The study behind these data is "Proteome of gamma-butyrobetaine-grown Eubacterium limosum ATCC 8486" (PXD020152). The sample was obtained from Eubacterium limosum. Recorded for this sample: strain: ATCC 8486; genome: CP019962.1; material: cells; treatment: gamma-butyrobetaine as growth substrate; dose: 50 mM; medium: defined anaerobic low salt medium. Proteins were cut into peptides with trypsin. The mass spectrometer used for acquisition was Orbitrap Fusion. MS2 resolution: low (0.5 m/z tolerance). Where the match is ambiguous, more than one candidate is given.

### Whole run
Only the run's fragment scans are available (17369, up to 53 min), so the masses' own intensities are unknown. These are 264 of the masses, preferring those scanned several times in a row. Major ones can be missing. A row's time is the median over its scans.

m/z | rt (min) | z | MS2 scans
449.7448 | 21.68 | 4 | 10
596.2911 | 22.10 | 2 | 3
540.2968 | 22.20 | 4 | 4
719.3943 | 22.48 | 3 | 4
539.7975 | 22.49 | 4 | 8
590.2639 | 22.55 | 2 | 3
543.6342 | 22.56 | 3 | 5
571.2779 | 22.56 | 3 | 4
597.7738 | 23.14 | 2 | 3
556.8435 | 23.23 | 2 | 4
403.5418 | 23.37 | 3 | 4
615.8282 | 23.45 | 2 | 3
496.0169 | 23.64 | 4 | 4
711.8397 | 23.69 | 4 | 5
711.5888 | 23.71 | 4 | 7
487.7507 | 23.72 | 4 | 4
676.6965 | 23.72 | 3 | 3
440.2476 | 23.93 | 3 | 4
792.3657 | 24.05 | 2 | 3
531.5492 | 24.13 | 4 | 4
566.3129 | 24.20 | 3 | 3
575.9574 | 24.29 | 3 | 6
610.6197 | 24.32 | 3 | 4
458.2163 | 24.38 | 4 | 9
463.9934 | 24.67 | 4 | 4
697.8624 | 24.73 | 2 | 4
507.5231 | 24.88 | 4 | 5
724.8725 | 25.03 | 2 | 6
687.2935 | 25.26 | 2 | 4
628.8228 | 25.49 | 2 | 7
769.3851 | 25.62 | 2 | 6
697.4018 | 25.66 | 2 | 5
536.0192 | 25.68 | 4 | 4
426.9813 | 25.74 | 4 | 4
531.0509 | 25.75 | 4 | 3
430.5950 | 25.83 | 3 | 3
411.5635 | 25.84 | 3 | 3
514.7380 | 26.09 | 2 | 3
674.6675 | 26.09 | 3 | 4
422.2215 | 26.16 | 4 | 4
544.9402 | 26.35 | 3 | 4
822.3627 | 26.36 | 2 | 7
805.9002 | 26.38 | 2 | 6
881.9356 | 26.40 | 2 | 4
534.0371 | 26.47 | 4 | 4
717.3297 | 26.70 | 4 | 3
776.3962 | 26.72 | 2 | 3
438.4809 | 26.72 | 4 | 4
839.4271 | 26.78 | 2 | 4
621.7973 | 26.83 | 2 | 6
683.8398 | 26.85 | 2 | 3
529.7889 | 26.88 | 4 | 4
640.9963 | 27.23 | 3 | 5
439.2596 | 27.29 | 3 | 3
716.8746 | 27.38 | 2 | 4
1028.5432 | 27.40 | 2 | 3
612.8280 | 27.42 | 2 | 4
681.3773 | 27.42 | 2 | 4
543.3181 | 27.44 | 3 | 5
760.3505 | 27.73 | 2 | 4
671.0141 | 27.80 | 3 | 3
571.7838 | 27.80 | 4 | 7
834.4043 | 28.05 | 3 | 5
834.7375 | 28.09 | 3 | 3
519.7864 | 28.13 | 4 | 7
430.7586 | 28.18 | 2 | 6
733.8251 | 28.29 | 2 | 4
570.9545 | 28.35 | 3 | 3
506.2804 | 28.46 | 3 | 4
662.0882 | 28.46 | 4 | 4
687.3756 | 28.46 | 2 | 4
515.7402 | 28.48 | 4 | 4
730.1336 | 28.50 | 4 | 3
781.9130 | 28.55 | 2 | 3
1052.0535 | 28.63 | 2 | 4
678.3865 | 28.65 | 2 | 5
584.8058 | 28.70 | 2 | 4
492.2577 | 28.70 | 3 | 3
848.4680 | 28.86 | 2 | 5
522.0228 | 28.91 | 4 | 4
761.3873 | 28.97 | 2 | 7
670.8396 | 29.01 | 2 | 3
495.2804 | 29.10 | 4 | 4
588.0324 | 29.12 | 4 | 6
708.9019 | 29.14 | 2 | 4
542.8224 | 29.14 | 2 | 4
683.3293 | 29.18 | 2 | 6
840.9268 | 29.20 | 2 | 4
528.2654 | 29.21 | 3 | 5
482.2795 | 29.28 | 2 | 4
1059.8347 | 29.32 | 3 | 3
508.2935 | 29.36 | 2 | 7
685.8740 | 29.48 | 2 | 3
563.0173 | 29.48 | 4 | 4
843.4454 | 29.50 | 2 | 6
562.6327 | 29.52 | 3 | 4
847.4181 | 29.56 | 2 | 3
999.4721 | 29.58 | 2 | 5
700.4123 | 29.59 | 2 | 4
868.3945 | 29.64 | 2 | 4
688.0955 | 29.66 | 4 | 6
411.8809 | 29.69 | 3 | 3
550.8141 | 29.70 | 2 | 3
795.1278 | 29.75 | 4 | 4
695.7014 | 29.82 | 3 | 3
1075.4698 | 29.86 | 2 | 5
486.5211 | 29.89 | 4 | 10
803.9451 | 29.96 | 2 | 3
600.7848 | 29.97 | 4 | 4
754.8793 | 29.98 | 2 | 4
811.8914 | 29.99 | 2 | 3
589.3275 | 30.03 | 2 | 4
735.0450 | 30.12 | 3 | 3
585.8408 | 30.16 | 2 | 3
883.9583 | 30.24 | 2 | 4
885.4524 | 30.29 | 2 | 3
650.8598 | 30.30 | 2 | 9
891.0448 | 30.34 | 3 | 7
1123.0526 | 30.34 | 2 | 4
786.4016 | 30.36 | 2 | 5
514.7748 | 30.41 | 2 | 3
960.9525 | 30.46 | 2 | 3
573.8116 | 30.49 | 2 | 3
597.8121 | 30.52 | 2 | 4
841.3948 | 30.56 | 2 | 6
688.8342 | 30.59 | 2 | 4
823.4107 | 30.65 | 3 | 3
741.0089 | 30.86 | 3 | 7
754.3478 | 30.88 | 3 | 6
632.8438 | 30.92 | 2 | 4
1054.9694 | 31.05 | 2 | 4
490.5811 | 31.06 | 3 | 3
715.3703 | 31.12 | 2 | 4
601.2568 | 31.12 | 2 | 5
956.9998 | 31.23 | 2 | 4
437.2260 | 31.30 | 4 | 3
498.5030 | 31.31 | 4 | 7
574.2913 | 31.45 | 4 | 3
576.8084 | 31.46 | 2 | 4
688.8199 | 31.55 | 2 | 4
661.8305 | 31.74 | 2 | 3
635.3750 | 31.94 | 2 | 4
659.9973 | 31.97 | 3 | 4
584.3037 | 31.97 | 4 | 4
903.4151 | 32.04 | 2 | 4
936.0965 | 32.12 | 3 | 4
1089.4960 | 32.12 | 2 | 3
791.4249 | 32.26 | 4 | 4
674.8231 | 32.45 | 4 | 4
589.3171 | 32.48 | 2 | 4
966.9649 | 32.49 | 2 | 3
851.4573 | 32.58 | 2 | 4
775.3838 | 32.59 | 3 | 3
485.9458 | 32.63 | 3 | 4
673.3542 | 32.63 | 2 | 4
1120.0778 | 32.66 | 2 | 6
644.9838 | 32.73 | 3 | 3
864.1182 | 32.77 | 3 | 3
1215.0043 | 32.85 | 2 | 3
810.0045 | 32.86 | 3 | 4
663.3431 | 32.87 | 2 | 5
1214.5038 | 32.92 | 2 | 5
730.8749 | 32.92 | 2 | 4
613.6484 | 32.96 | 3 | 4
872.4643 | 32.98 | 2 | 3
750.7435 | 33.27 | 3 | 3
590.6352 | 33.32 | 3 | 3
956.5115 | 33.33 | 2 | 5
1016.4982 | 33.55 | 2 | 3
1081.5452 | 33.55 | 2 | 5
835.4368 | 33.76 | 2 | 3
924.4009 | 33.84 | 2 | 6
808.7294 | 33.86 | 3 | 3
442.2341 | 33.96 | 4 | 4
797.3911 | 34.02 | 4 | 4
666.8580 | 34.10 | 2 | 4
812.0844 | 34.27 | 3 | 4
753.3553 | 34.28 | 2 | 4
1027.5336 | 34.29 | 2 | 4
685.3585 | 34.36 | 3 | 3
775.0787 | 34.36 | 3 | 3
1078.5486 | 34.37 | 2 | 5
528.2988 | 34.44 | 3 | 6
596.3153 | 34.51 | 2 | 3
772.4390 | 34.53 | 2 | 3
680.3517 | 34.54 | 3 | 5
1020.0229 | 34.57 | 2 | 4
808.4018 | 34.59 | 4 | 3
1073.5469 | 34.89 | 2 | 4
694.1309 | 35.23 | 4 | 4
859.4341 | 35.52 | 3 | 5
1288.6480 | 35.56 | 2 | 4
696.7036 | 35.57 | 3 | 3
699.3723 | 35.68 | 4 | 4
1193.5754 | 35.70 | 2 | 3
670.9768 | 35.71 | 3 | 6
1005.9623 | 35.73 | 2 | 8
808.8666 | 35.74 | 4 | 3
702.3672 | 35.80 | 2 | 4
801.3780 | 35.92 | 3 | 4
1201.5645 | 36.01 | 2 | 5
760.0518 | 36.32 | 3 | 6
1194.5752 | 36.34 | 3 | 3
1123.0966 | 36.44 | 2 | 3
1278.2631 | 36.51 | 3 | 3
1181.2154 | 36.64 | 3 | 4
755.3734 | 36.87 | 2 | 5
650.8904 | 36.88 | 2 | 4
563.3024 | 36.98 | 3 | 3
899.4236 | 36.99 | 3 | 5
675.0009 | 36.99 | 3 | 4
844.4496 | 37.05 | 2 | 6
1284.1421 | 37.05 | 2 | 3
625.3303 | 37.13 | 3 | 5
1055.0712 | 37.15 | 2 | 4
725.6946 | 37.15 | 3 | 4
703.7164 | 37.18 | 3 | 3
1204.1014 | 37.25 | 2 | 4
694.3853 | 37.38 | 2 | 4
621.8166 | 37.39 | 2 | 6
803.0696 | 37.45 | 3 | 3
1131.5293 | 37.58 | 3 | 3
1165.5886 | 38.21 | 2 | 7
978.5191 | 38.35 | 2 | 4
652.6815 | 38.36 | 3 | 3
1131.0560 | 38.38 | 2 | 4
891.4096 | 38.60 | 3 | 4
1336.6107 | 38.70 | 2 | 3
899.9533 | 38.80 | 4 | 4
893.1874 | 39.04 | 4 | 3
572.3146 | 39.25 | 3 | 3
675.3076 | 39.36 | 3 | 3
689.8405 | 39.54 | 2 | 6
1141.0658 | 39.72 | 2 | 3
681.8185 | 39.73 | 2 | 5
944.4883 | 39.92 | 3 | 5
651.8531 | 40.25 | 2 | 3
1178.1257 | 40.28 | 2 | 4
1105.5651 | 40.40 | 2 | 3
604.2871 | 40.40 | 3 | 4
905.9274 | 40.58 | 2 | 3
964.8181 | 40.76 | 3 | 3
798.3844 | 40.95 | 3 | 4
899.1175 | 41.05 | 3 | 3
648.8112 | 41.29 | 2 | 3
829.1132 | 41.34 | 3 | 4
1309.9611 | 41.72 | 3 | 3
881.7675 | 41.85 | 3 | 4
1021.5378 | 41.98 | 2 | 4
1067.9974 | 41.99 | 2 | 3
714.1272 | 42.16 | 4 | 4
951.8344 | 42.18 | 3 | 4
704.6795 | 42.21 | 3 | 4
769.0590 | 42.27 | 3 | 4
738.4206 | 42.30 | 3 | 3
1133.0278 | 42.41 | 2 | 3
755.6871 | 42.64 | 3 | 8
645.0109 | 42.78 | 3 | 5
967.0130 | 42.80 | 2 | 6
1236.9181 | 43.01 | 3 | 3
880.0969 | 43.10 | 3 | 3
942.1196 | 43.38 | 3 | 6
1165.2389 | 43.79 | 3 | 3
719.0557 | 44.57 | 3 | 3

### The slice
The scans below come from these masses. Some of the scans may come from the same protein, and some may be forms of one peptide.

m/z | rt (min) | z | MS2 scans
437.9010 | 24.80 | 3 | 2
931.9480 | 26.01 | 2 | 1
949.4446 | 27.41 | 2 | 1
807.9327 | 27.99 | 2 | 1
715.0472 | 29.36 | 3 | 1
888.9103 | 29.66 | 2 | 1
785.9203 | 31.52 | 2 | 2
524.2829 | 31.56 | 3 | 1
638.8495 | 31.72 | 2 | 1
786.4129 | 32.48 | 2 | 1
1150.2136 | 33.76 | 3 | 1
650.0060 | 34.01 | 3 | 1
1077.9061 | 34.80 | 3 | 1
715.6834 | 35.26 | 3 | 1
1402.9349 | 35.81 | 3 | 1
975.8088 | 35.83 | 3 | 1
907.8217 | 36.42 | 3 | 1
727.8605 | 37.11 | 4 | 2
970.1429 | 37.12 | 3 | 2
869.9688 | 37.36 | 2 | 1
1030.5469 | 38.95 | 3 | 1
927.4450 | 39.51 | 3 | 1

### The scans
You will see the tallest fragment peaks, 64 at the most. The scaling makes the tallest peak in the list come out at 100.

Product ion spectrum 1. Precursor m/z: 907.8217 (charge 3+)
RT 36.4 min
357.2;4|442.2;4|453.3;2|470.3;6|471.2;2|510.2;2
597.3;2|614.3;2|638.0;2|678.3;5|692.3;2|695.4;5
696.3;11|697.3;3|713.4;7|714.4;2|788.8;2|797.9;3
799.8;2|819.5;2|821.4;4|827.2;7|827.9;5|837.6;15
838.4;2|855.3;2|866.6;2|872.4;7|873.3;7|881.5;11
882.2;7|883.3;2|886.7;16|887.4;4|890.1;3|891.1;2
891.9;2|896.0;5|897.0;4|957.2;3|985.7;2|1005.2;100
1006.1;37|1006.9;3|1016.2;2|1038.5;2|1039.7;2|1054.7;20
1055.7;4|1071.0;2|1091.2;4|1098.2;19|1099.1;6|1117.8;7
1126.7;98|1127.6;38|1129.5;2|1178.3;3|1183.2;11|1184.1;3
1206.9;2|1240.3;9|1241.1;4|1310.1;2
Assignment: LENIGSVPEALTLTHPEIIQDIYR [0.90]
Protein: Methionine synthase (B2M23_08240, A0AAC9W2B6)
Annotated peaks:
b_3: 357.2
b_4: 470.3
b_4 13C: 471.2
b_5-NH3: 510.2
b_6-NH3: 597.3
b_7-H2O: 695.4
b_7-NH3: 696.3
b_7-NH3 13C: 697.3
b_7: 713.4
b_7 13C: 714.4
y_15 2+: 891.9
y_17 2+: 1005.2
y_18 2+: 1054.7
y_19 2+: 1098.2
y_20 2+: 1126.7
y_21 2+: 1183.2
y_22 2+: 1240.3

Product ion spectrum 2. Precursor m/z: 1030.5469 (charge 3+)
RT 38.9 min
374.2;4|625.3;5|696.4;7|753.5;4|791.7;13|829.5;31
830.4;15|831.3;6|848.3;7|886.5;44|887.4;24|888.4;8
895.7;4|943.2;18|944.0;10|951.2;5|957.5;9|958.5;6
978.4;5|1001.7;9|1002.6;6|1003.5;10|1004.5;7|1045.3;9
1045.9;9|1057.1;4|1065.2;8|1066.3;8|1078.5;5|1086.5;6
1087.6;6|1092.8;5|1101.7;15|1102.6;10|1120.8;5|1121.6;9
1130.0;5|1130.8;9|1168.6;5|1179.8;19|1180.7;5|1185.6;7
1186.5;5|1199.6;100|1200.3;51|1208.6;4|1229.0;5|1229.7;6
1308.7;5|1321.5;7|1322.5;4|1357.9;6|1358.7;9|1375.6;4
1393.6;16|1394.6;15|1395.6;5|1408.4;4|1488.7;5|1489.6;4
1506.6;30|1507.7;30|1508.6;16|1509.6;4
Assignment: IGM[+15.9949]TQIFTENGTVVPVTVVEAGPC[+57.0215]VVVQK at M+1 [0.90]
Protein: Large ribosomal subunit protein uL3 (rplC, A0A6N2ZUC4)
Annotated peaks:
y_3: 374.2
y_15 2+: 791.7
y_7: 829.5
y_7 13C: 830.4
y_8: 886.5
y_8 13C: 887.4
y_9: 957.5
y_9 13C: 958.5
b_19 2+: 1001.7
y_10: 1086.5
b_22-H2O 2+: 1121.6
b_22 2+: 1130.8
y_11-NH3: 1168.6
y_11: 1185.6
y_11 13C: 1186.5
b_11: 1208.6
b_25 2+: 1308.7

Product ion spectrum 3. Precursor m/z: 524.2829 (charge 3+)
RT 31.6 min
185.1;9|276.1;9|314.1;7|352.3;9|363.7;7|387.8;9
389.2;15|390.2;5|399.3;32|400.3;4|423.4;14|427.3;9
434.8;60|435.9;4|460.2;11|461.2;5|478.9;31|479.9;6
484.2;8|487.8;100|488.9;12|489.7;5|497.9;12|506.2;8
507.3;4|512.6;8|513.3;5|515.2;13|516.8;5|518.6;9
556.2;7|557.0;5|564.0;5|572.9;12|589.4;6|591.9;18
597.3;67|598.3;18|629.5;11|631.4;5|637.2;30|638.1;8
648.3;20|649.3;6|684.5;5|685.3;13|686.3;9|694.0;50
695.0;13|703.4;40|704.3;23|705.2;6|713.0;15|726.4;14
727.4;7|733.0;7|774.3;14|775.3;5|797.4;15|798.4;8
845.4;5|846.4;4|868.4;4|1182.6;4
Assignment: ALEIGIEAANEAIEK [0.99]
Protein: Nicotinate-nucleotide--dimethylbenzimidazole phosphoribosyltransferase (cobT, A0AAC9QVE1)
Annotated peaks:
b_2: 185.1
y_2: 276.1
b_3: 314.1
y_6 2+: 352.3
b_7 2+: 363.7
y_7 2+: 387.8
y_3: 389.2
b_8 2+: 399.3
y_8 2+: 423.4
b_4: 427.3
b_9 2+: 434.8
y_4: 460.2
y_9-H2O 2+: 478.9
b_5: 484.2
y_9 2+: 487.8
p-H2O 3+: 518.6
b_11 2+: 556.2
y_11 2+: 572.9
y_5: 589.4
b_12 2+: 591.9
b_6: 597.3
b_6 13C: 598.3
y_12 2+: 629.5
b_13 2+: 648.3
y_13 2+: 694.0
y_6: 703.4
y_6 13C: 704.3
b_14 2+: 713.0
b_7: 726.4
b_7 13C: 727.4
y_7: 774.3
y_7 13C: 775.3
b_8: 797.4
b_8 13C: 798.4
y_8: 845.4
b_9: 868.4
b_12: 1182.6

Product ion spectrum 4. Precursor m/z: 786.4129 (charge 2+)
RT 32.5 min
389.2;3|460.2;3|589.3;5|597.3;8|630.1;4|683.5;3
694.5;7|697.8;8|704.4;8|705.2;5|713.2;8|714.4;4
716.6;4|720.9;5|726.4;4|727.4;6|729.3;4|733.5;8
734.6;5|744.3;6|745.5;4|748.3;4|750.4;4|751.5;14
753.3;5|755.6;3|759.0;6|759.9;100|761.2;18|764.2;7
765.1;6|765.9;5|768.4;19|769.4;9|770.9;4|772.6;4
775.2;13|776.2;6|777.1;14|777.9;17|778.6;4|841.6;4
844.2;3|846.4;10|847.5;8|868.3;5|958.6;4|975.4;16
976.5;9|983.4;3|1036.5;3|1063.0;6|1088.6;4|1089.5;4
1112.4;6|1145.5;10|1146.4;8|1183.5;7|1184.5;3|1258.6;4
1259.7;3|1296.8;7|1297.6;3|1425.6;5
Against scan 3, the neutral mass is about 0.98 Da heavier. Recurring here: that scan's b_6, b_7, b_9, y_3, y_4 and y_5.
Assignment: ALEIGIEAAN[+0.9840]EAIEK [0.99]
Protein: Nicotinate-nucleotide--dimethylbenzimidazole phosphoribosyltransferase (cobT, A0AAC9QVE1)
Annotated peaks:
y_3: 389.2
y_4: 460.2
y_5: 589.3
b_6: 597.3
y_6: 704.4
b_7: 726.4
y_7: 775.2
y_7 13C: 776.2
y_8: 846.4
b_9: 868.3
y_9: 975.4
y_9 13C: 976.5
b_10: 983.4
y_10: 1088.6
b_11: 1112.4
y_11: 1145.5
y_11 13C: 1146.4
b_12: 1183.5
b_12 13C: 1184.5
y_12: 1258.6
y_12 13C: 1259.7
b_14: 1425.6

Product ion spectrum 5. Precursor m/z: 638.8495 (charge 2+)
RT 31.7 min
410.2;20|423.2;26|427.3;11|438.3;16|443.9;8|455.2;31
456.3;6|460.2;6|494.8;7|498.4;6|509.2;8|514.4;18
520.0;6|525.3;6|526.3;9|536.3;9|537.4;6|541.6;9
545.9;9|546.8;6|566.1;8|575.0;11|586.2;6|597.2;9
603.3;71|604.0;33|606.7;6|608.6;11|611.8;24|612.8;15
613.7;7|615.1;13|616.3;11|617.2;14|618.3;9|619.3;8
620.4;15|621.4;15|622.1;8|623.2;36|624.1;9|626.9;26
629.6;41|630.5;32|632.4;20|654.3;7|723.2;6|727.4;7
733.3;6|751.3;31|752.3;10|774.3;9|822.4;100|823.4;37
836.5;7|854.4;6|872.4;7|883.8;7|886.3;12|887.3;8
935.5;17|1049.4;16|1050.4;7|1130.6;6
Assignment: AGVNIAQSIFEK [0.99]
Protein: Methionine synthase (B2M23_08240, A0AAC9W2B6)
Annotated peaks:
y_3: 423.2
a_5: 427.3
b_5-NH3: 438.3
b_5: 455.2
b_5 13C: 456.3
b_6-NH3: 509.2
y_9 2+: 525.3
b_6: 526.3
y_4: 536.3
y_10 2+: 575.0
y_11 2+: 603.3
y_5: 623.2
y_5 13C: 624.1
p-H2O 2+: 629.6
b_7: 654.3
y_6-H2O: 733.3
y_6: 751.3
y_6 13C: 752.3
y_7: 822.4
y_7 13C: 823.4
b_9-H2O: 836.5
b_9: 854.4
y_8: 935.5
y_9: 1049.4
y_9 13C: 1050.4

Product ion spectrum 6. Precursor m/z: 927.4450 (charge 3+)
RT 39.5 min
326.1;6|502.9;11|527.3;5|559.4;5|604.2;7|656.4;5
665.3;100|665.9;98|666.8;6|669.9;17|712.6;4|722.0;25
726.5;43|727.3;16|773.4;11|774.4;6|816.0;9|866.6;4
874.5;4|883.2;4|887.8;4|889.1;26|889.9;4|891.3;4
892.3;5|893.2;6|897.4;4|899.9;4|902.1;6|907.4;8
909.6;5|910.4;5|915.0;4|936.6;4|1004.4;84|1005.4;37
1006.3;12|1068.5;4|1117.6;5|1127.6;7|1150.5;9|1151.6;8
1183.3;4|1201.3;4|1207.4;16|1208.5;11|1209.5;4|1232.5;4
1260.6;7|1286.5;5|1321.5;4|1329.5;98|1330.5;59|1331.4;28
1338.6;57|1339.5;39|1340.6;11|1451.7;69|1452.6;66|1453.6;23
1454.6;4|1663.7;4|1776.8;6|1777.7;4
Assignment: LAGADVFVYDVGMIPDLPADC[+57.0215]EAVDK [0.90]
Protein: Nicotinate-nucleotide--dimethylbenzimidazole phosphoribosyltransferase (cobT, A0AAC9QVE1)
Annotated peaks:
y_9 2+: 502.9
b_6: 527.3
y_10 2+: 559.4
y_12 2+: 665.3
b_13 2+: 669.9
y_13 2+: 722.0
b_14 2+: 726.5
b_8: 773.4
b_8 13C: 774.4
y_15 2+: 816.0
b_17 2+: 889.1
y_8: 907.4
b_9: 936.6
y_9 or y_18 2+: 1004.4
y_10: 1117.6
y_20 2+: 1127.6
b_11: 1150.5
b_11 13C: 1151.6
b_12: 1207.4
b_12 13C: 1208.5
y_11: 1232.5
y_12: 1329.5
y_12 13C: 1330.5
b_13: 1338.6
b_13 13C: 1339.5
b_14: 1451.7
b_14 13C: 1452.6
b_16: 1663.7
b_17: 1776.8
b_17 13C: 1777.7

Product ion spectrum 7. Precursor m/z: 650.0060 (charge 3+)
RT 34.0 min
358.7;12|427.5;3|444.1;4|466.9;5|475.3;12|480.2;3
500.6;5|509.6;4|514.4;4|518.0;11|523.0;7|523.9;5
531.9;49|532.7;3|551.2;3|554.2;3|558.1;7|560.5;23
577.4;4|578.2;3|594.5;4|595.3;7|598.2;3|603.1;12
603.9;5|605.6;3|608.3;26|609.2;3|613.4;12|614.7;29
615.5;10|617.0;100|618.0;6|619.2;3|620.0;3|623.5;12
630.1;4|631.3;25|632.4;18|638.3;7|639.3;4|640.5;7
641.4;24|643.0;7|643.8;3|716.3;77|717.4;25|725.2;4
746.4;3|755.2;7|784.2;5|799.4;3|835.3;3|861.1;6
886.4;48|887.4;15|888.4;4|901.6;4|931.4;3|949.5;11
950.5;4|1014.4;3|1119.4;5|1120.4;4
Assignment: EGAHVLDINLGLPDIDEK [0.90]
Protein: Methionine synthase (B2M23_08240, A0AAC9W2B6)
Annotated peaks:
y_6 2+: 358.7
b_9 2+: 475.3
b_10 2+: 531.9
b_11 2+: 560.5
b_12-NH3 2+ or b_12-H2O 2+: 608.3
b_12 2+: 617.0
y_6: 716.3
y_6 13C: 717.4
b_8: 835.3
y_8: 886.4
y_8 13C: 887.4
b_9: 949.5
b_9 13C: 950.5
b_11: 1119.4
b_11 13C: 1120.4

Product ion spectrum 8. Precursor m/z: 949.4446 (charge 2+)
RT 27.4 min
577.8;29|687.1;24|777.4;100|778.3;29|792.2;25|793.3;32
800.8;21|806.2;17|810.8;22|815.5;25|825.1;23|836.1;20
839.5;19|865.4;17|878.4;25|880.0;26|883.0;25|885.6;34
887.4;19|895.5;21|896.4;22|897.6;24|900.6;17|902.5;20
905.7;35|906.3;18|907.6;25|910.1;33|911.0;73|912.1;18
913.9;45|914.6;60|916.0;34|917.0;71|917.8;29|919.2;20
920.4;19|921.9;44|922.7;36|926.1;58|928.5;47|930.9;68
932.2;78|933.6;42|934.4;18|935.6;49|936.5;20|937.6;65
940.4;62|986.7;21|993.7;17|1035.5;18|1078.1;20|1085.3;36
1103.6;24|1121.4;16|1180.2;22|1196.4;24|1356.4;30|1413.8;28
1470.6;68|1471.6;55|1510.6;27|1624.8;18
Assignment: GASVLGGC[+57.0215]C[+57.0215]GTTPEYIQK [0.99]
Protein: Methionine synthase (B2M23_08240, A0AAC9W2B6)
Annotated peaks:
y_6: 777.4
y_6 13C: 778.3
y_7: 878.4
y_16 2+: 885.6
b_10: 919.2
p-H2O 2+: 940.4
b_12: 1121.4
y_10: 1196.4
y_11: 1356.4
y_12: 1413.8
y_13: 1470.6
y_13 13C: 1471.6
b_15: 1510.6

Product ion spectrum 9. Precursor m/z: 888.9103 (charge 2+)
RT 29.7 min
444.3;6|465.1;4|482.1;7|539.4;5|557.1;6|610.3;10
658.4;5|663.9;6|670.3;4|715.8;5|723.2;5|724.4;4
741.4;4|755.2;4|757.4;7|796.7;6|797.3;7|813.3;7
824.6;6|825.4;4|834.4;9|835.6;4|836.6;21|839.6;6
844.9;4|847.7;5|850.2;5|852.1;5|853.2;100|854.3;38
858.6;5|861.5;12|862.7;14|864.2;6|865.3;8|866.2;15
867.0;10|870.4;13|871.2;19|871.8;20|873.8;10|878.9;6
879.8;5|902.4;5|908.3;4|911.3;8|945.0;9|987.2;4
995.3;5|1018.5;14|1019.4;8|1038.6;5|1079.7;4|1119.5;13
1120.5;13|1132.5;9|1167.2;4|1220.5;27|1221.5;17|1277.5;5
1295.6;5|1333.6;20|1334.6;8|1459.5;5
Assignment: AGSDIITTC[+57.0215]TFGAN[+0.9840]GYK [0.95]
Protein: Methionine synthase (B2M23_08240, A0AAC9W2B6)
Annotated peaks:
b_5: 444.3
y_4-NH3: 465.1
y_4: 482.1
b_6-H2O: 539.4
y_6: 610.3
b_7: 658.4
b_8-H2O: 741.4
y_7: 757.4
y_16 2+: 853.2
y_9: 1018.5
y_9 13C: 1019.4
y_10: 1119.5
y_11: 1220.5
y_11 13C: 1221.5
b_13-H2O: 1277.5
b_13: 1295.6
y_12: 1333.6
y_12 13C: 1334.6

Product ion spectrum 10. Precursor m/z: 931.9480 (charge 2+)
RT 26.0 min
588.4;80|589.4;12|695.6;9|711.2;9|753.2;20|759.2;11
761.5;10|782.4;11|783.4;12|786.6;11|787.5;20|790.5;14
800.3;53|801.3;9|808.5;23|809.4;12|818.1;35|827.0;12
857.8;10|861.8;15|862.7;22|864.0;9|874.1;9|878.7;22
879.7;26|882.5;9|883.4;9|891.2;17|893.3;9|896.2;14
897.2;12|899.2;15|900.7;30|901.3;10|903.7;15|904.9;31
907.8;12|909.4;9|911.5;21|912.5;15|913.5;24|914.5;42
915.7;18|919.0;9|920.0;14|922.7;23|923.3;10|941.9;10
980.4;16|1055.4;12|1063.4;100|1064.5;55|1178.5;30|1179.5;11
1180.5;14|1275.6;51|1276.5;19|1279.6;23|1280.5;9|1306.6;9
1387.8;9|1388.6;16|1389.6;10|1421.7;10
Assignment: LDINQTDPGTGYPASGTR [0.99]
Protein: Sulfite reductase subunit C (B2M23_16120, A0AAC9W4C0)
Annotated peaks:
y_6: 588.4
y_6 13C: 589.4
y_15 2+: 761.5
b_7-H2O: 782.4
b_7-NH3: 783.4
b_7: 800.3
b_7 13C: 801.3
y_8: 808.5
y_8 13C: 809.4
y_16 2+: 818.1
y_9: 909.4
y_11: 1063.4
y_11 13C: 1064.5
y_12: 1178.5
y_12 13C: 1179.5
b_12: 1275.6
b_12 13C: 1276.5
y_13: 1279.6
y_13 13C: 1280.5

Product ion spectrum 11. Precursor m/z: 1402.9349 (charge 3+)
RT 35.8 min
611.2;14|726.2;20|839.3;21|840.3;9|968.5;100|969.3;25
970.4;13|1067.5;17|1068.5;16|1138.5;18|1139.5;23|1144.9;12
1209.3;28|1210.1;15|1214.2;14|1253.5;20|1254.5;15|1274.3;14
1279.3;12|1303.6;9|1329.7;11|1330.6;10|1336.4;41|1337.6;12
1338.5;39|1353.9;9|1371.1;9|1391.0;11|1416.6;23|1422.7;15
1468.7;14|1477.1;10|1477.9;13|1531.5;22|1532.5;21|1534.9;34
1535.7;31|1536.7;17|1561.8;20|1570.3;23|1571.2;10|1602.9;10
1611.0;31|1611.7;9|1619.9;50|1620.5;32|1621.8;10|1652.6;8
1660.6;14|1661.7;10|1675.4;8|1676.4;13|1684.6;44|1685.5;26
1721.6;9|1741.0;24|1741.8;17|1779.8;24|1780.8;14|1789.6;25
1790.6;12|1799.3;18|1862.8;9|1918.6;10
Assignment: AEPIEIIHSTTDDLDETEDYEEEDYDAVELDESGYR at M+1 [0.90]
Protein: Small basic protein (B2M23_19240, A0AAC9W4A5)
Annotated peaks:
y_5: 611.2
y_6: 726.2
y_7: 839.3
y_7 13C: 840.3
y_8: 968.5
y_8 13C: 969.3
y_9: 1067.5
y_10: 1138.5
b_21 2+: 1209.3
y_20 2+: 1214.2
y_11: 1253.5
y_11 13C: 1254.5
y_33 3+: 1303.6
y_22 2+: 1336.4
b_23 2+: 1338.5
y_12: 1416.6
b_13: 1422.7
b_25 2+: 1477.1
y_13: 1531.5
y_13 13C: 1532.5
b_26 2+: 1534.9
b_27 2+: 1570.3
b_28 2+: 1619.9
y_28 2+: 1652.6
y_14: 1660.6
y_14 13C: 1661.7
b_29-H2O 2+: 1675.4
b_29 2+: 1684.6
b_30 2+: 1741.0
b_16: 1779.8
b_16 13C: 1780.8
y_15: 1789.6
y_15 13C: 1790.6
b_32 2+ or b_17-H2O: 1862.8
y_16: 1918.6

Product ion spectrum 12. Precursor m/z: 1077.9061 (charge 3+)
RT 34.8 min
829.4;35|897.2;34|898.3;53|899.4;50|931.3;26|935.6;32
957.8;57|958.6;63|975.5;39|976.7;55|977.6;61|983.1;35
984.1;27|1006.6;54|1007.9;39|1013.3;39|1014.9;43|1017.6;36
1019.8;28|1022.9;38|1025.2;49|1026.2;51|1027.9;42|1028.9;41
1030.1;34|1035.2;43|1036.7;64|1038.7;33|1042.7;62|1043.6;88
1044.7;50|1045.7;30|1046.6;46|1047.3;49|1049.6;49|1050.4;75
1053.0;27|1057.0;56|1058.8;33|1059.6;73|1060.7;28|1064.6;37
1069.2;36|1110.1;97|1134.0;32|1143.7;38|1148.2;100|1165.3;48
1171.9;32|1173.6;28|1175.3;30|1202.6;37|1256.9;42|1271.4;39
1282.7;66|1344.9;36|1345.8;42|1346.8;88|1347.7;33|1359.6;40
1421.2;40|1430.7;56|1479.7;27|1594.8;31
Assignment: no reliable match

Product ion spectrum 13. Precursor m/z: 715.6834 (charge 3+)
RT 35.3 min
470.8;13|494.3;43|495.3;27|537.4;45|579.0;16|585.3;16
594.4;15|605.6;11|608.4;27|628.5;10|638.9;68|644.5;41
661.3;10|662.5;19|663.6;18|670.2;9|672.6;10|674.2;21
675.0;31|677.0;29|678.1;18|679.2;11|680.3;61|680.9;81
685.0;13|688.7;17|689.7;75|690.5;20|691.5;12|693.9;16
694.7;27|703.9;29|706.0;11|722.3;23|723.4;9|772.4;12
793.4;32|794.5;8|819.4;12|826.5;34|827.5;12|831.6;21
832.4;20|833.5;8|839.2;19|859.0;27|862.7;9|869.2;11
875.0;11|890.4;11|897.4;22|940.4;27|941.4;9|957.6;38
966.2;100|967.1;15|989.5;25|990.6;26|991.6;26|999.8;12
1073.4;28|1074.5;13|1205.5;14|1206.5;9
Assignment: ITPLC[+57.0215]SFAVSEFANNPSYK [0.99]
Protein: GNAT family N-acetyltransferase (B2M23_18045, A0AAC9W4H3)
Annotated peaks:
y_4: 494.3
y_10 2+: 579.0
b_5: 585.3
b_11-H2O 2+: 594.4
y_5: 608.4
y_11 2+: 628.5
b_12 2+: 677.0
y_6: 722.3
y_6 13C: 723.4
y_7: 793.4
y_7 13C: 794.5
b_7: 819.4
b_15 2+: 826.5
b_16 2+: 875.0
b_8: 890.4
y_8: 940.4
y_8 13C: 941.4
y_17 2+: 966.2
b_9: 989.5

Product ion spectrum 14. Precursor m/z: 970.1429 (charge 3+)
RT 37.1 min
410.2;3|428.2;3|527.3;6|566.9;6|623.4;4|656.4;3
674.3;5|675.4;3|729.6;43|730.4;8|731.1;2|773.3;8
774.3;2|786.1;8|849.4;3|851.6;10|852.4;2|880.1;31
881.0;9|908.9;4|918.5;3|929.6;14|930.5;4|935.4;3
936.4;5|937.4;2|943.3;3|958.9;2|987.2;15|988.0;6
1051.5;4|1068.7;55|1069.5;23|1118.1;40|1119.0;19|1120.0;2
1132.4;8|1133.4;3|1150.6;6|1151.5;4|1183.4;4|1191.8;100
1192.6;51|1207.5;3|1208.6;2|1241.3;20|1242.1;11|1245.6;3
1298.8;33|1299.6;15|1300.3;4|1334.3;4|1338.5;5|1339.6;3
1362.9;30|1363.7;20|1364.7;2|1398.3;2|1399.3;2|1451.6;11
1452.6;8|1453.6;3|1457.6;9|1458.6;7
Against scan 6, this peptide measures about 128.09 Da heavier. Recurring here: that scan's b_6, b_8, b_9, b_11, b_12, b_13 and b_14. Shifted by that mass, divided by the ion's charge: that scan's y_10 to 1245.6 (y_11 here), y_10 2+ to 623.4 (y_11 2+ here), y_12 to 1457.6 (y_13 here), y_12 2+ to 729.6 (y_13 2+ here), y_13 2+ to 786.1 (y_14 2+ here).
Assignment: LAGADVFVYDVGMIPDLPADC[+57.0215]EAVDKK [0.99]
Protein: Nicotinate-nucleotide--dimethylbenzimidazole phosphoribosyltransferase (cobT, A0AAC9QVE1)
Annotated peaks:
b_5-H2O: 410.2
b_5: 428.2
b_6: 527.3
y_11 2+: 623.4
b_7-H2O: 656.4
b_7: 674.3
b_7 13C: 675.4
y_13 2+: 729.6
b_8: 773.3
b_8 13C: 774.3
y_14 2+: 786.1
y_7: 849.4
y_15 2+: 851.6
y_16 2+: 880.1
b_9-H2O: 918.5
y_17 2+: 929.6
b_9: 936.4
y_18 2+: 987.2
b_10: 1051.5
y_19 2+: 1068.7
y_20 2+: 1118.1
y_10: 1132.4
y_10 13C: 1133.4
b_11: 1150.6
b_11 13C: 1151.5
y_21 2+: 1191.8
b_12: 1207.5
b_12 13C: 1208.6
y_22 2+: 1241.3
y_11: 1245.6
y_23 2+: 1298.8
y_24 2+: 1334.3
b_13: 1338.5
b_13 13C: 1339.6
y_25 2+: 1362.9
y_26 2+: 1398.3
b_14: 1451.6
b_14 13C: 1452.6
y_13: 1457.6
y_13 13C: 1458.6

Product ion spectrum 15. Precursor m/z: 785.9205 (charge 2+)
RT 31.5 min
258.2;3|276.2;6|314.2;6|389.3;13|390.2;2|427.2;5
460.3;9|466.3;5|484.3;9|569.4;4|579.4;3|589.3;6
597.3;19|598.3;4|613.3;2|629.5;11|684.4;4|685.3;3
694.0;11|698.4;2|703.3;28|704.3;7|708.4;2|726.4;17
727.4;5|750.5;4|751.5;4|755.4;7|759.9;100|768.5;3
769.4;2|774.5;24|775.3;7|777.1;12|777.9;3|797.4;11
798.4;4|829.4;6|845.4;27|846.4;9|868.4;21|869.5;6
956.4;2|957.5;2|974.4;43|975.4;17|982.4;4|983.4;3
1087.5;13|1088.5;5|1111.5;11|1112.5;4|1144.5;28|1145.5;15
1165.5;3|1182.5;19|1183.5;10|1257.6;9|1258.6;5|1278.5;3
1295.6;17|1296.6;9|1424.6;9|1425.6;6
The same neutral mass as scan 3, in a different charge state and at about the same time. The peaks in common include that scan's y_3, y_4, y_5, y_6, y_7, y_8, y_12 2+ and y_13 2+.
Assignment: ALEIGIEAANEAIEK [0.99]
Protein: Nicotinate-nucleotide--dimethylbenzimidazole phosphoribosyltransferase (cobT, A0AAC9QVE1)
Annotated peaks:
y_2-H2O: 258.2
y_2: 276.2
b_3: 314.2
y_3: 389.3
y_3 13C: 390.2
b_4: 427.2
y_4: 460.3
b_5-H2O: 466.3
b_5: 484.3
a_6: 569.4
b_6-H2O: 579.4
y_5: 589.3
b_6: 597.3
b_6 13C: 598.3
y_12 2+: 629.5
y_13 2+: 694.0
y_6: 703.3
y_6 13C: 704.3
b_7-H2O: 708.4
b_7: 726.4
b_7 13C: 727.4
y_14 2+: 750.5
y_7: 774.5
y_7 13C: 775.3
p-H2O 2+: 777.1
b_8: 797.4
b_8 13C: 798.4
y_8: 845.4
y_8 13C: 846.4
b_9: 868.4
b_9 13C: 869.5
y_9-H2O: 956.4
y_9-NH3: 957.5
y_9: 974.4
y_9 13C: 975.4
b_10: 982.4
b_10 13C: 983.4
y_10: 1087.5
y_10 13C: 1088.5
b_11: 1111.5
b_11 13C: 1112.5
y_11: 1144.5
y_11 13C: 1145.5
b_12-NH3: 1165.5
b_12: 1182.5
b_12 13C: 1183.5
y_12: 1257.6
y_12 13C: 1258.6
b_13: 1295.6
b_13 13C: 1296.6
b_14: 1424.6
b_14 13C: 1425.6

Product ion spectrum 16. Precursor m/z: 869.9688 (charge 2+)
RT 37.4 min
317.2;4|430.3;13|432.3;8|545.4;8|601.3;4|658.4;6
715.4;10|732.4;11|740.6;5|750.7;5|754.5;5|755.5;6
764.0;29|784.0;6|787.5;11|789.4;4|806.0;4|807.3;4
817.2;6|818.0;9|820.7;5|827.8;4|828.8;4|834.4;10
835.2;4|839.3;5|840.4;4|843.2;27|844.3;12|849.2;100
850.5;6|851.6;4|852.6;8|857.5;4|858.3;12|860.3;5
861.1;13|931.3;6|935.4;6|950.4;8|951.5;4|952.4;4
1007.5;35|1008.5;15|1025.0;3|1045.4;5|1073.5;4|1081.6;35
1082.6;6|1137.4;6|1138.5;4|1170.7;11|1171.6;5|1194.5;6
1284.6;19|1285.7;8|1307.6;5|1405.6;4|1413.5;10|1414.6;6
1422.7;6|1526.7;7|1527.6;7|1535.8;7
Assignment: VILENYGYEILDLGK [0.99]
Protein: Methionine synthase (B2M23_08240, A0AAC9W2B6)
Annotated peaks:
y_3: 317.2
y_4: 432.3
y_5: 545.4
y_6: 658.4
b_6-NH3: 715.4
b_6: 732.4
y_13 2+: 764.0
y_7: 787.5
b_7: 789.4
p-H2O 2+: 861.1
b_8-NH3: 935.4
b_8: 952.4
y_9: 1007.5
y_9 13C: 1008.5
b_9: 1081.6
b_9 13C: 1082.6
y_10: 1170.7
y_10 13C: 1171.6
b_10: 1194.5
y_11: 1284.6
y_11 13C: 1285.7
b_11: 1307.6
y_12: 1413.5
y_12 13C: 1414.6
b_12: 1422.7
b_13: 1535.8

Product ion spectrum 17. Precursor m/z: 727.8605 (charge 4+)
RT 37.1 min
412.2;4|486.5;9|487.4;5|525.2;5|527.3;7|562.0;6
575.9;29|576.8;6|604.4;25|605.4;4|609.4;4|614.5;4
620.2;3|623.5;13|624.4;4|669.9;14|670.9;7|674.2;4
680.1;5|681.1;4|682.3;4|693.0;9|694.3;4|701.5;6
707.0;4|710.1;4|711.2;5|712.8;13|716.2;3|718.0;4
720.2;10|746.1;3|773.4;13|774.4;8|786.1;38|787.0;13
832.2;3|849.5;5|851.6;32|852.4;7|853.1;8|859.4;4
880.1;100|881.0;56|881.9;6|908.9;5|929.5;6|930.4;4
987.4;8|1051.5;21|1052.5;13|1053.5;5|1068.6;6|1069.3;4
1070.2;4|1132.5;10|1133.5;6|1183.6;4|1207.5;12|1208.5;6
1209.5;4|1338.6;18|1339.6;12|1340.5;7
The same neutral mass as scan 14, in a different charge state and at about the same time. Shared peaks include scan 14's y_10, y_11 2+, y_14 2+, y_15 2+, y_16 2+, y_17 2+, y_18 2+ and y_19 2+.
Assignment: LAGADVFVYDVGMIPDLPADC[+57.0215]EAVDKK [0.98]
Protein: Nicotinate-nucleotide--dimethylbenzimidazole phosphoribosyltransferase (cobT, A0AAC9QVE1)
Annotated peaks:
y_13 3+: 486.5
b_6: 527.3
b_11 2+: 575.9
b_12 2+: 604.4
y_11 2+: 623.5
b_13 2+: 669.9
y_19 3+: 712.8
y_13-H2O 2+: 720.2
b_8: 773.4
b_8 13C: 774.4
y_14 2+: 786.1
y_7: 849.5
y_15 2+: 851.6
y_16 2+: 880.1
y_17 2+: 929.5
y_18 2+: 987.4
b_10: 1051.5
b_10 13C: 1052.5
y_19 2+: 1068.6
y_10: 1132.5
y_10 13C: 1133.5
b_12: 1207.5
b_12 13C: 1208.5
b_13: 1338.6
b_13 13C: 1339.6

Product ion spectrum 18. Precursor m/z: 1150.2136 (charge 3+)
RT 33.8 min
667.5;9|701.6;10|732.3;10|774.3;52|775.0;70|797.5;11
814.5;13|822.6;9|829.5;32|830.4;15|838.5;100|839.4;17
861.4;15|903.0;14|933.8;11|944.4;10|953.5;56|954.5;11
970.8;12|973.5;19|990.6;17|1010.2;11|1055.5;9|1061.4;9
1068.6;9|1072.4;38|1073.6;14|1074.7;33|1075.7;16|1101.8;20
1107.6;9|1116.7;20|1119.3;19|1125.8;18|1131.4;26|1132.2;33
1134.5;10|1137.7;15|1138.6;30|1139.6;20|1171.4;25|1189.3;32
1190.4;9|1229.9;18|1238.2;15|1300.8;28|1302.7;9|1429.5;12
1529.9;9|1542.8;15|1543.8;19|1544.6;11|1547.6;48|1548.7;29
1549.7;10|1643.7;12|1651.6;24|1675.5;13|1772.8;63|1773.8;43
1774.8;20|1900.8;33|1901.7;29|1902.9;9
Assignment: VLVDESC[+57.0215]GLVVEEITEQPSSSQAEEQSAGEIK at M+1 [0.70]; or VLVDESC[+57.0215]GLVVEEITEQ[+0.9840]PSSSQAEEQSAGEIK [0.10]; or VLVDESC[+57.0215]GLVVEEITEQPSSSQ[+0.9840]AEEQSAGEIK [0.05]
Protein: tRNA-specific adenosine deaminase (tadA, A0AAC9QYI6)
Annotated peaks, assuming the first:
y_7: 732.3
y_15 2+: 774.3
y_16-H2O 2+: 829.5
y_16 2+: 838.5
y_8: 861.4
y_17 2+: 903.0
y_18 2+: 953.5
b_9: 973.5
b_18-H2O 2+ or y_9: 990.6
y_19 2+: 1010.2
y_10: 1061.4
b_10: 1072.4
y_20 2+: 1074.7
y_21 2+: 1138.6
b_11 or y_11-H2O: 1171.4
y_11: 1189.3
y_11 13C: 1190.4
y_23 2+: 1238.2
b_13: 1429.5
b_14: 1542.8
y_15: 1547.6
y_15 13C: 1548.7
b_15: 1643.7
b_31 2+: 1651.6
y_16: 1675.5
b_16: 1772.8
b_16 13C: 1773.8
b_17: 1900.8
b_17 13C: 1901.7

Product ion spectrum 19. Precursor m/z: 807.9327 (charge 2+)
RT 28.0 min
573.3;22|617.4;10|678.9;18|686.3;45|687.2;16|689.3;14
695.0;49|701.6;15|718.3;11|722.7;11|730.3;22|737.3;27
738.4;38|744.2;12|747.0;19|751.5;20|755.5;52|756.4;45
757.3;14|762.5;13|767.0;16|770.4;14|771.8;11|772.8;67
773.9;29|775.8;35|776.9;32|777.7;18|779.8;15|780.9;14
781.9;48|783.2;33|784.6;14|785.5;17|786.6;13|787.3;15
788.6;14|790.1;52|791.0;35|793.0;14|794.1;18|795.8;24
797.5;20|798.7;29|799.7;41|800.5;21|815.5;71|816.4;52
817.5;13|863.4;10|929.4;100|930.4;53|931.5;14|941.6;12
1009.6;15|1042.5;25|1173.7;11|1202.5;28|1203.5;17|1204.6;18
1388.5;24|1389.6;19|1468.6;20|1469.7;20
Assignment: IIGEC[+57.0215]INPTTNAALK [0.99]
Protein: Methionine synthase (B2M23_08240, A0AAC9W2B6)
Annotated peaks:
b_5: 573.3
b_6: 686.3
b_6 13C: 687.2
y_13 2+: 695.0
y_7: 718.3
y_14 2+: 751.5
p-H2O 2+: 798.7
y_8: 815.5
y_9: 929.4
y_9 13C: 930.4
y_10: 1042.5
y_11: 1202.5
y_11 13C: 1203.5
y_13: 1388.5
y_13 13C: 1389.6
b_14: 1468.6
b_14 13C: 1469.7

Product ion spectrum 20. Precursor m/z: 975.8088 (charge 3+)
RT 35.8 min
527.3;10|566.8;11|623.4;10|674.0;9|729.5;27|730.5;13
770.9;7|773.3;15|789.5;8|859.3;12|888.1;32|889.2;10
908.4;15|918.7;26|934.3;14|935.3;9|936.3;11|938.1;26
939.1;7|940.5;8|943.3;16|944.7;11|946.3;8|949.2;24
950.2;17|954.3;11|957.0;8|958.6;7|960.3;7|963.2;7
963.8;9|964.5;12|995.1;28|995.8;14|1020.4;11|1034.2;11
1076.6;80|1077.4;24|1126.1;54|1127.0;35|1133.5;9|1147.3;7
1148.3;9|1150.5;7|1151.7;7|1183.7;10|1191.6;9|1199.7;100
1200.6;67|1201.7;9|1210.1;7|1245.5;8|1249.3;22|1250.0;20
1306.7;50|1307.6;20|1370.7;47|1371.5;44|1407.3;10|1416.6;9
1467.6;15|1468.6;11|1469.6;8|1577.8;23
Assignment: LAGADVFVYDVGM[+15.9949]IPDLPADC[+57.0215]EAVDKK at M+1 [0.99]
Protein: Nicotinate-nucleotide--dimethylbenzimidazole phosphoribosyltransferase (cobT, A0AAC9QVE1)
Annotated peaks:
b_6: 527.3
y_11 2+: 623.4
y_13 2+: 729.5
b_8: 773.3
y_15 2+: 859.3
y_16 2+: 888.1
b_9: 936.3
y_8: 964.5
y_18 2+: 995.1
y_19 2+: 1076.6
y_20 2+: 1126.1
b_11: 1150.5
y_21 2+: 1199.7
y_11: 1245.5
y_22 2+: 1249.3
y_23 2+: 1306.7
y_25 2+: 1370.7
b_14: 1467.6
b_14 13C: 1468.6

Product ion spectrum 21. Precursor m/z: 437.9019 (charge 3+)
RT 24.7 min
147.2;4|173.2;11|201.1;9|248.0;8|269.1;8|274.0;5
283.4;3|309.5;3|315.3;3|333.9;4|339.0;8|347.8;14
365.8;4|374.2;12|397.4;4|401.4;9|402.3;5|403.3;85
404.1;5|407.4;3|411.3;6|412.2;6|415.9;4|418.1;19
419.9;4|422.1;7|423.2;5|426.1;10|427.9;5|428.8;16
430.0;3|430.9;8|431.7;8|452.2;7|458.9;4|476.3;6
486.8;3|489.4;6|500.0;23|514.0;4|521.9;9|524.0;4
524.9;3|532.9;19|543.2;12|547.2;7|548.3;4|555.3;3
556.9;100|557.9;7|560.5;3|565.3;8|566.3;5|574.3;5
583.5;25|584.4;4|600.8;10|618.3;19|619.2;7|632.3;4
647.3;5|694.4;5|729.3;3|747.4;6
Assignment: NHLSIEEQITK [0.99]
Protein: Methionine synthase (B2M23_08240, A0AAC9W2B6)
Annotated peaks:
y_1: 147.2
y_2: 248.0
b_6 2+: 347.8
y_6 2+: 374.2
b_7-H2O 2+: 403.3
b_4: 452.2
y_4: 489.4
y_9-H2O 2+: 521.9
b_9 2+: 532.9
b_5: 565.3
b_10 2+: 583.5
y_5: 618.3
y_5 13C: 619.2
b_6: 694.4
y_6: 747.4

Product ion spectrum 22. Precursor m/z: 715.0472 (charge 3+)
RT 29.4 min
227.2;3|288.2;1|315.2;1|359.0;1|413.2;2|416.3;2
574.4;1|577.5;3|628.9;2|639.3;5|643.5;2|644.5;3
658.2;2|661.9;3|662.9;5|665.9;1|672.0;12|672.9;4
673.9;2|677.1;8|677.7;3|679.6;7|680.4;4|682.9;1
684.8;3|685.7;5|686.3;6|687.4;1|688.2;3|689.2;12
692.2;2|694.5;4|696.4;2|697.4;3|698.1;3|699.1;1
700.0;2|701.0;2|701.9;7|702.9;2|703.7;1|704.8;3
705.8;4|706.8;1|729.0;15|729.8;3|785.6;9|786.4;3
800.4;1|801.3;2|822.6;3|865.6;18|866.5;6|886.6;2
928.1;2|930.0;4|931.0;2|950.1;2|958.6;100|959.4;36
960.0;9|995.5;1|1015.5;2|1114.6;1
Assignment: IIGEC[+57.0215]INPTTNAALKEELR at M+1 [0.99]
Protein: Methionine synthase (B2M23_08240, A0AAC9W2B6)
Annotated peaks:
b_2: 227.2
y_12 2+: 672.0
b_6: 686.3
b_6 13C: 687.4
y_13 2+: 729.0
y_14 2+: 785.6
y_15 2+: 865.6
y_16 2+: 930.0
y_17 2+: 958.6

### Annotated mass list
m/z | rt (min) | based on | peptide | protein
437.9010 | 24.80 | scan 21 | NHLSIEEQITK | Methionine synthase (A0AAC9W2B6)
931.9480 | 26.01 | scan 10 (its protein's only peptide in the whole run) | LDINQTDPGTGYPASGTR | Sulfite reductase subunit C (A0AAC9W4C0) (rests on one peptide)
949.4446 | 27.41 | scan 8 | GASVLGGC[+57.0215]C[+57.0215]GTTPEYIQK | Methionine synthase (A0AAC9W2B6)
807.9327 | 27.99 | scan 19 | IIGEC[+57.0215]INPTTNAALK | Methionine synthase (A0AAC9W2B6)
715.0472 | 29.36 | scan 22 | IIGEC[+57.0215]INPTTNAALKEELR at M+1 | Methionine synthase (A0AAC9W2B6)
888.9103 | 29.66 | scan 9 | AGSDIITTC[+57.0215]TFGAN[+0.9840]GYK | Methionine synthase (A0AAC9W2B6)
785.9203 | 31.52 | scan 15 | ALEIGIEAANEAIEK | cobT
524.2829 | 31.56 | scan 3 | ALEIGIEAANEAIEK | cobT
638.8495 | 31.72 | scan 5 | AGVNIAQSIFEK | Methionine synthase (A0AAC9W2B6)
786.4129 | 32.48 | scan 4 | ALEIGIEAAN[+0.9840]EAIEK | cobT
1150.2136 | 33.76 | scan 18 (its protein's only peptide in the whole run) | VLVDESC[+57.0215]GLVVEEITEQPSSSQAEEQSAGEIK at M+1 (modification uncertain) | tadA (rests on one peptide)
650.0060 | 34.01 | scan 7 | EGAHVLDINLGLPDIDEK | Methionine synthase (A0AAC9W2B6)
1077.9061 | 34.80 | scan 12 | unknown | -
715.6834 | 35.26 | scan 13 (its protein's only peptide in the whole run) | ITPLC[+57.0215]SFAVSEFANNPSYK | GNAT family N-acetyltransferase (A0AAC9W4H3) (rests on one peptide)
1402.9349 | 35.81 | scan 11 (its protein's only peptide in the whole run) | AEPIEIIHSTTDDLDETEDYEEEDYDAVELDESGYR at M+1 | Small basic protein (A0AAC9W4A5) (rests on one peptide)
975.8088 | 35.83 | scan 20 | LAGADVFVYDVGM[+15.9949]IPDLPADC[+57.0215]EAVDKK at M+1 | cobT
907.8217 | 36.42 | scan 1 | LENIGSVPEALTLTHPEIIQDIYR | Methionine synthase (A0AAC9W2B6)
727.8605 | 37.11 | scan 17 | LAGADVFVYDVGMIPDLPADC[+57.0215]EAVDKK | cobT
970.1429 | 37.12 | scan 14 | LAGADVFVYDVGMIPDLPADC[+57.0215]EAVDKK | cobT
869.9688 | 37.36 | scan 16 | VILENYGYEILDLGK | Methionine synthase (A0AAC9W2B6)
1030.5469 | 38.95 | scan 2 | IGM[+15.9949]TQIFTENGTVVPVTVVEAGPC[+57.0215]VVVQK at M+1 | rplC
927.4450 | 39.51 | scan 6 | LAGADVFVYDVGMIPDLPADC[+57.0215]EAVDK | cobT

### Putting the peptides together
- Scans 1, 5, 7, 8, 9, 16, 19, 21 and 22: 9 peptides of Methionine synthase (B2M23_08240, A0AAC9W2B6). These scans cover residues 26-49, 54-70, 259-276, 316-334, 351-368, 660-670, 692-706 and 780-791 of its 791 residues.
- Scans 3, 4, 6, 14, 15, 17 and 20: 3 peptides of Nicotinate-nucleotide--dimethylbenzimidazole phosphoribosyltransferase (cobT, A0AAC9QVE1). These scans cover residues 104-130 and 152-166 of its 350 residues.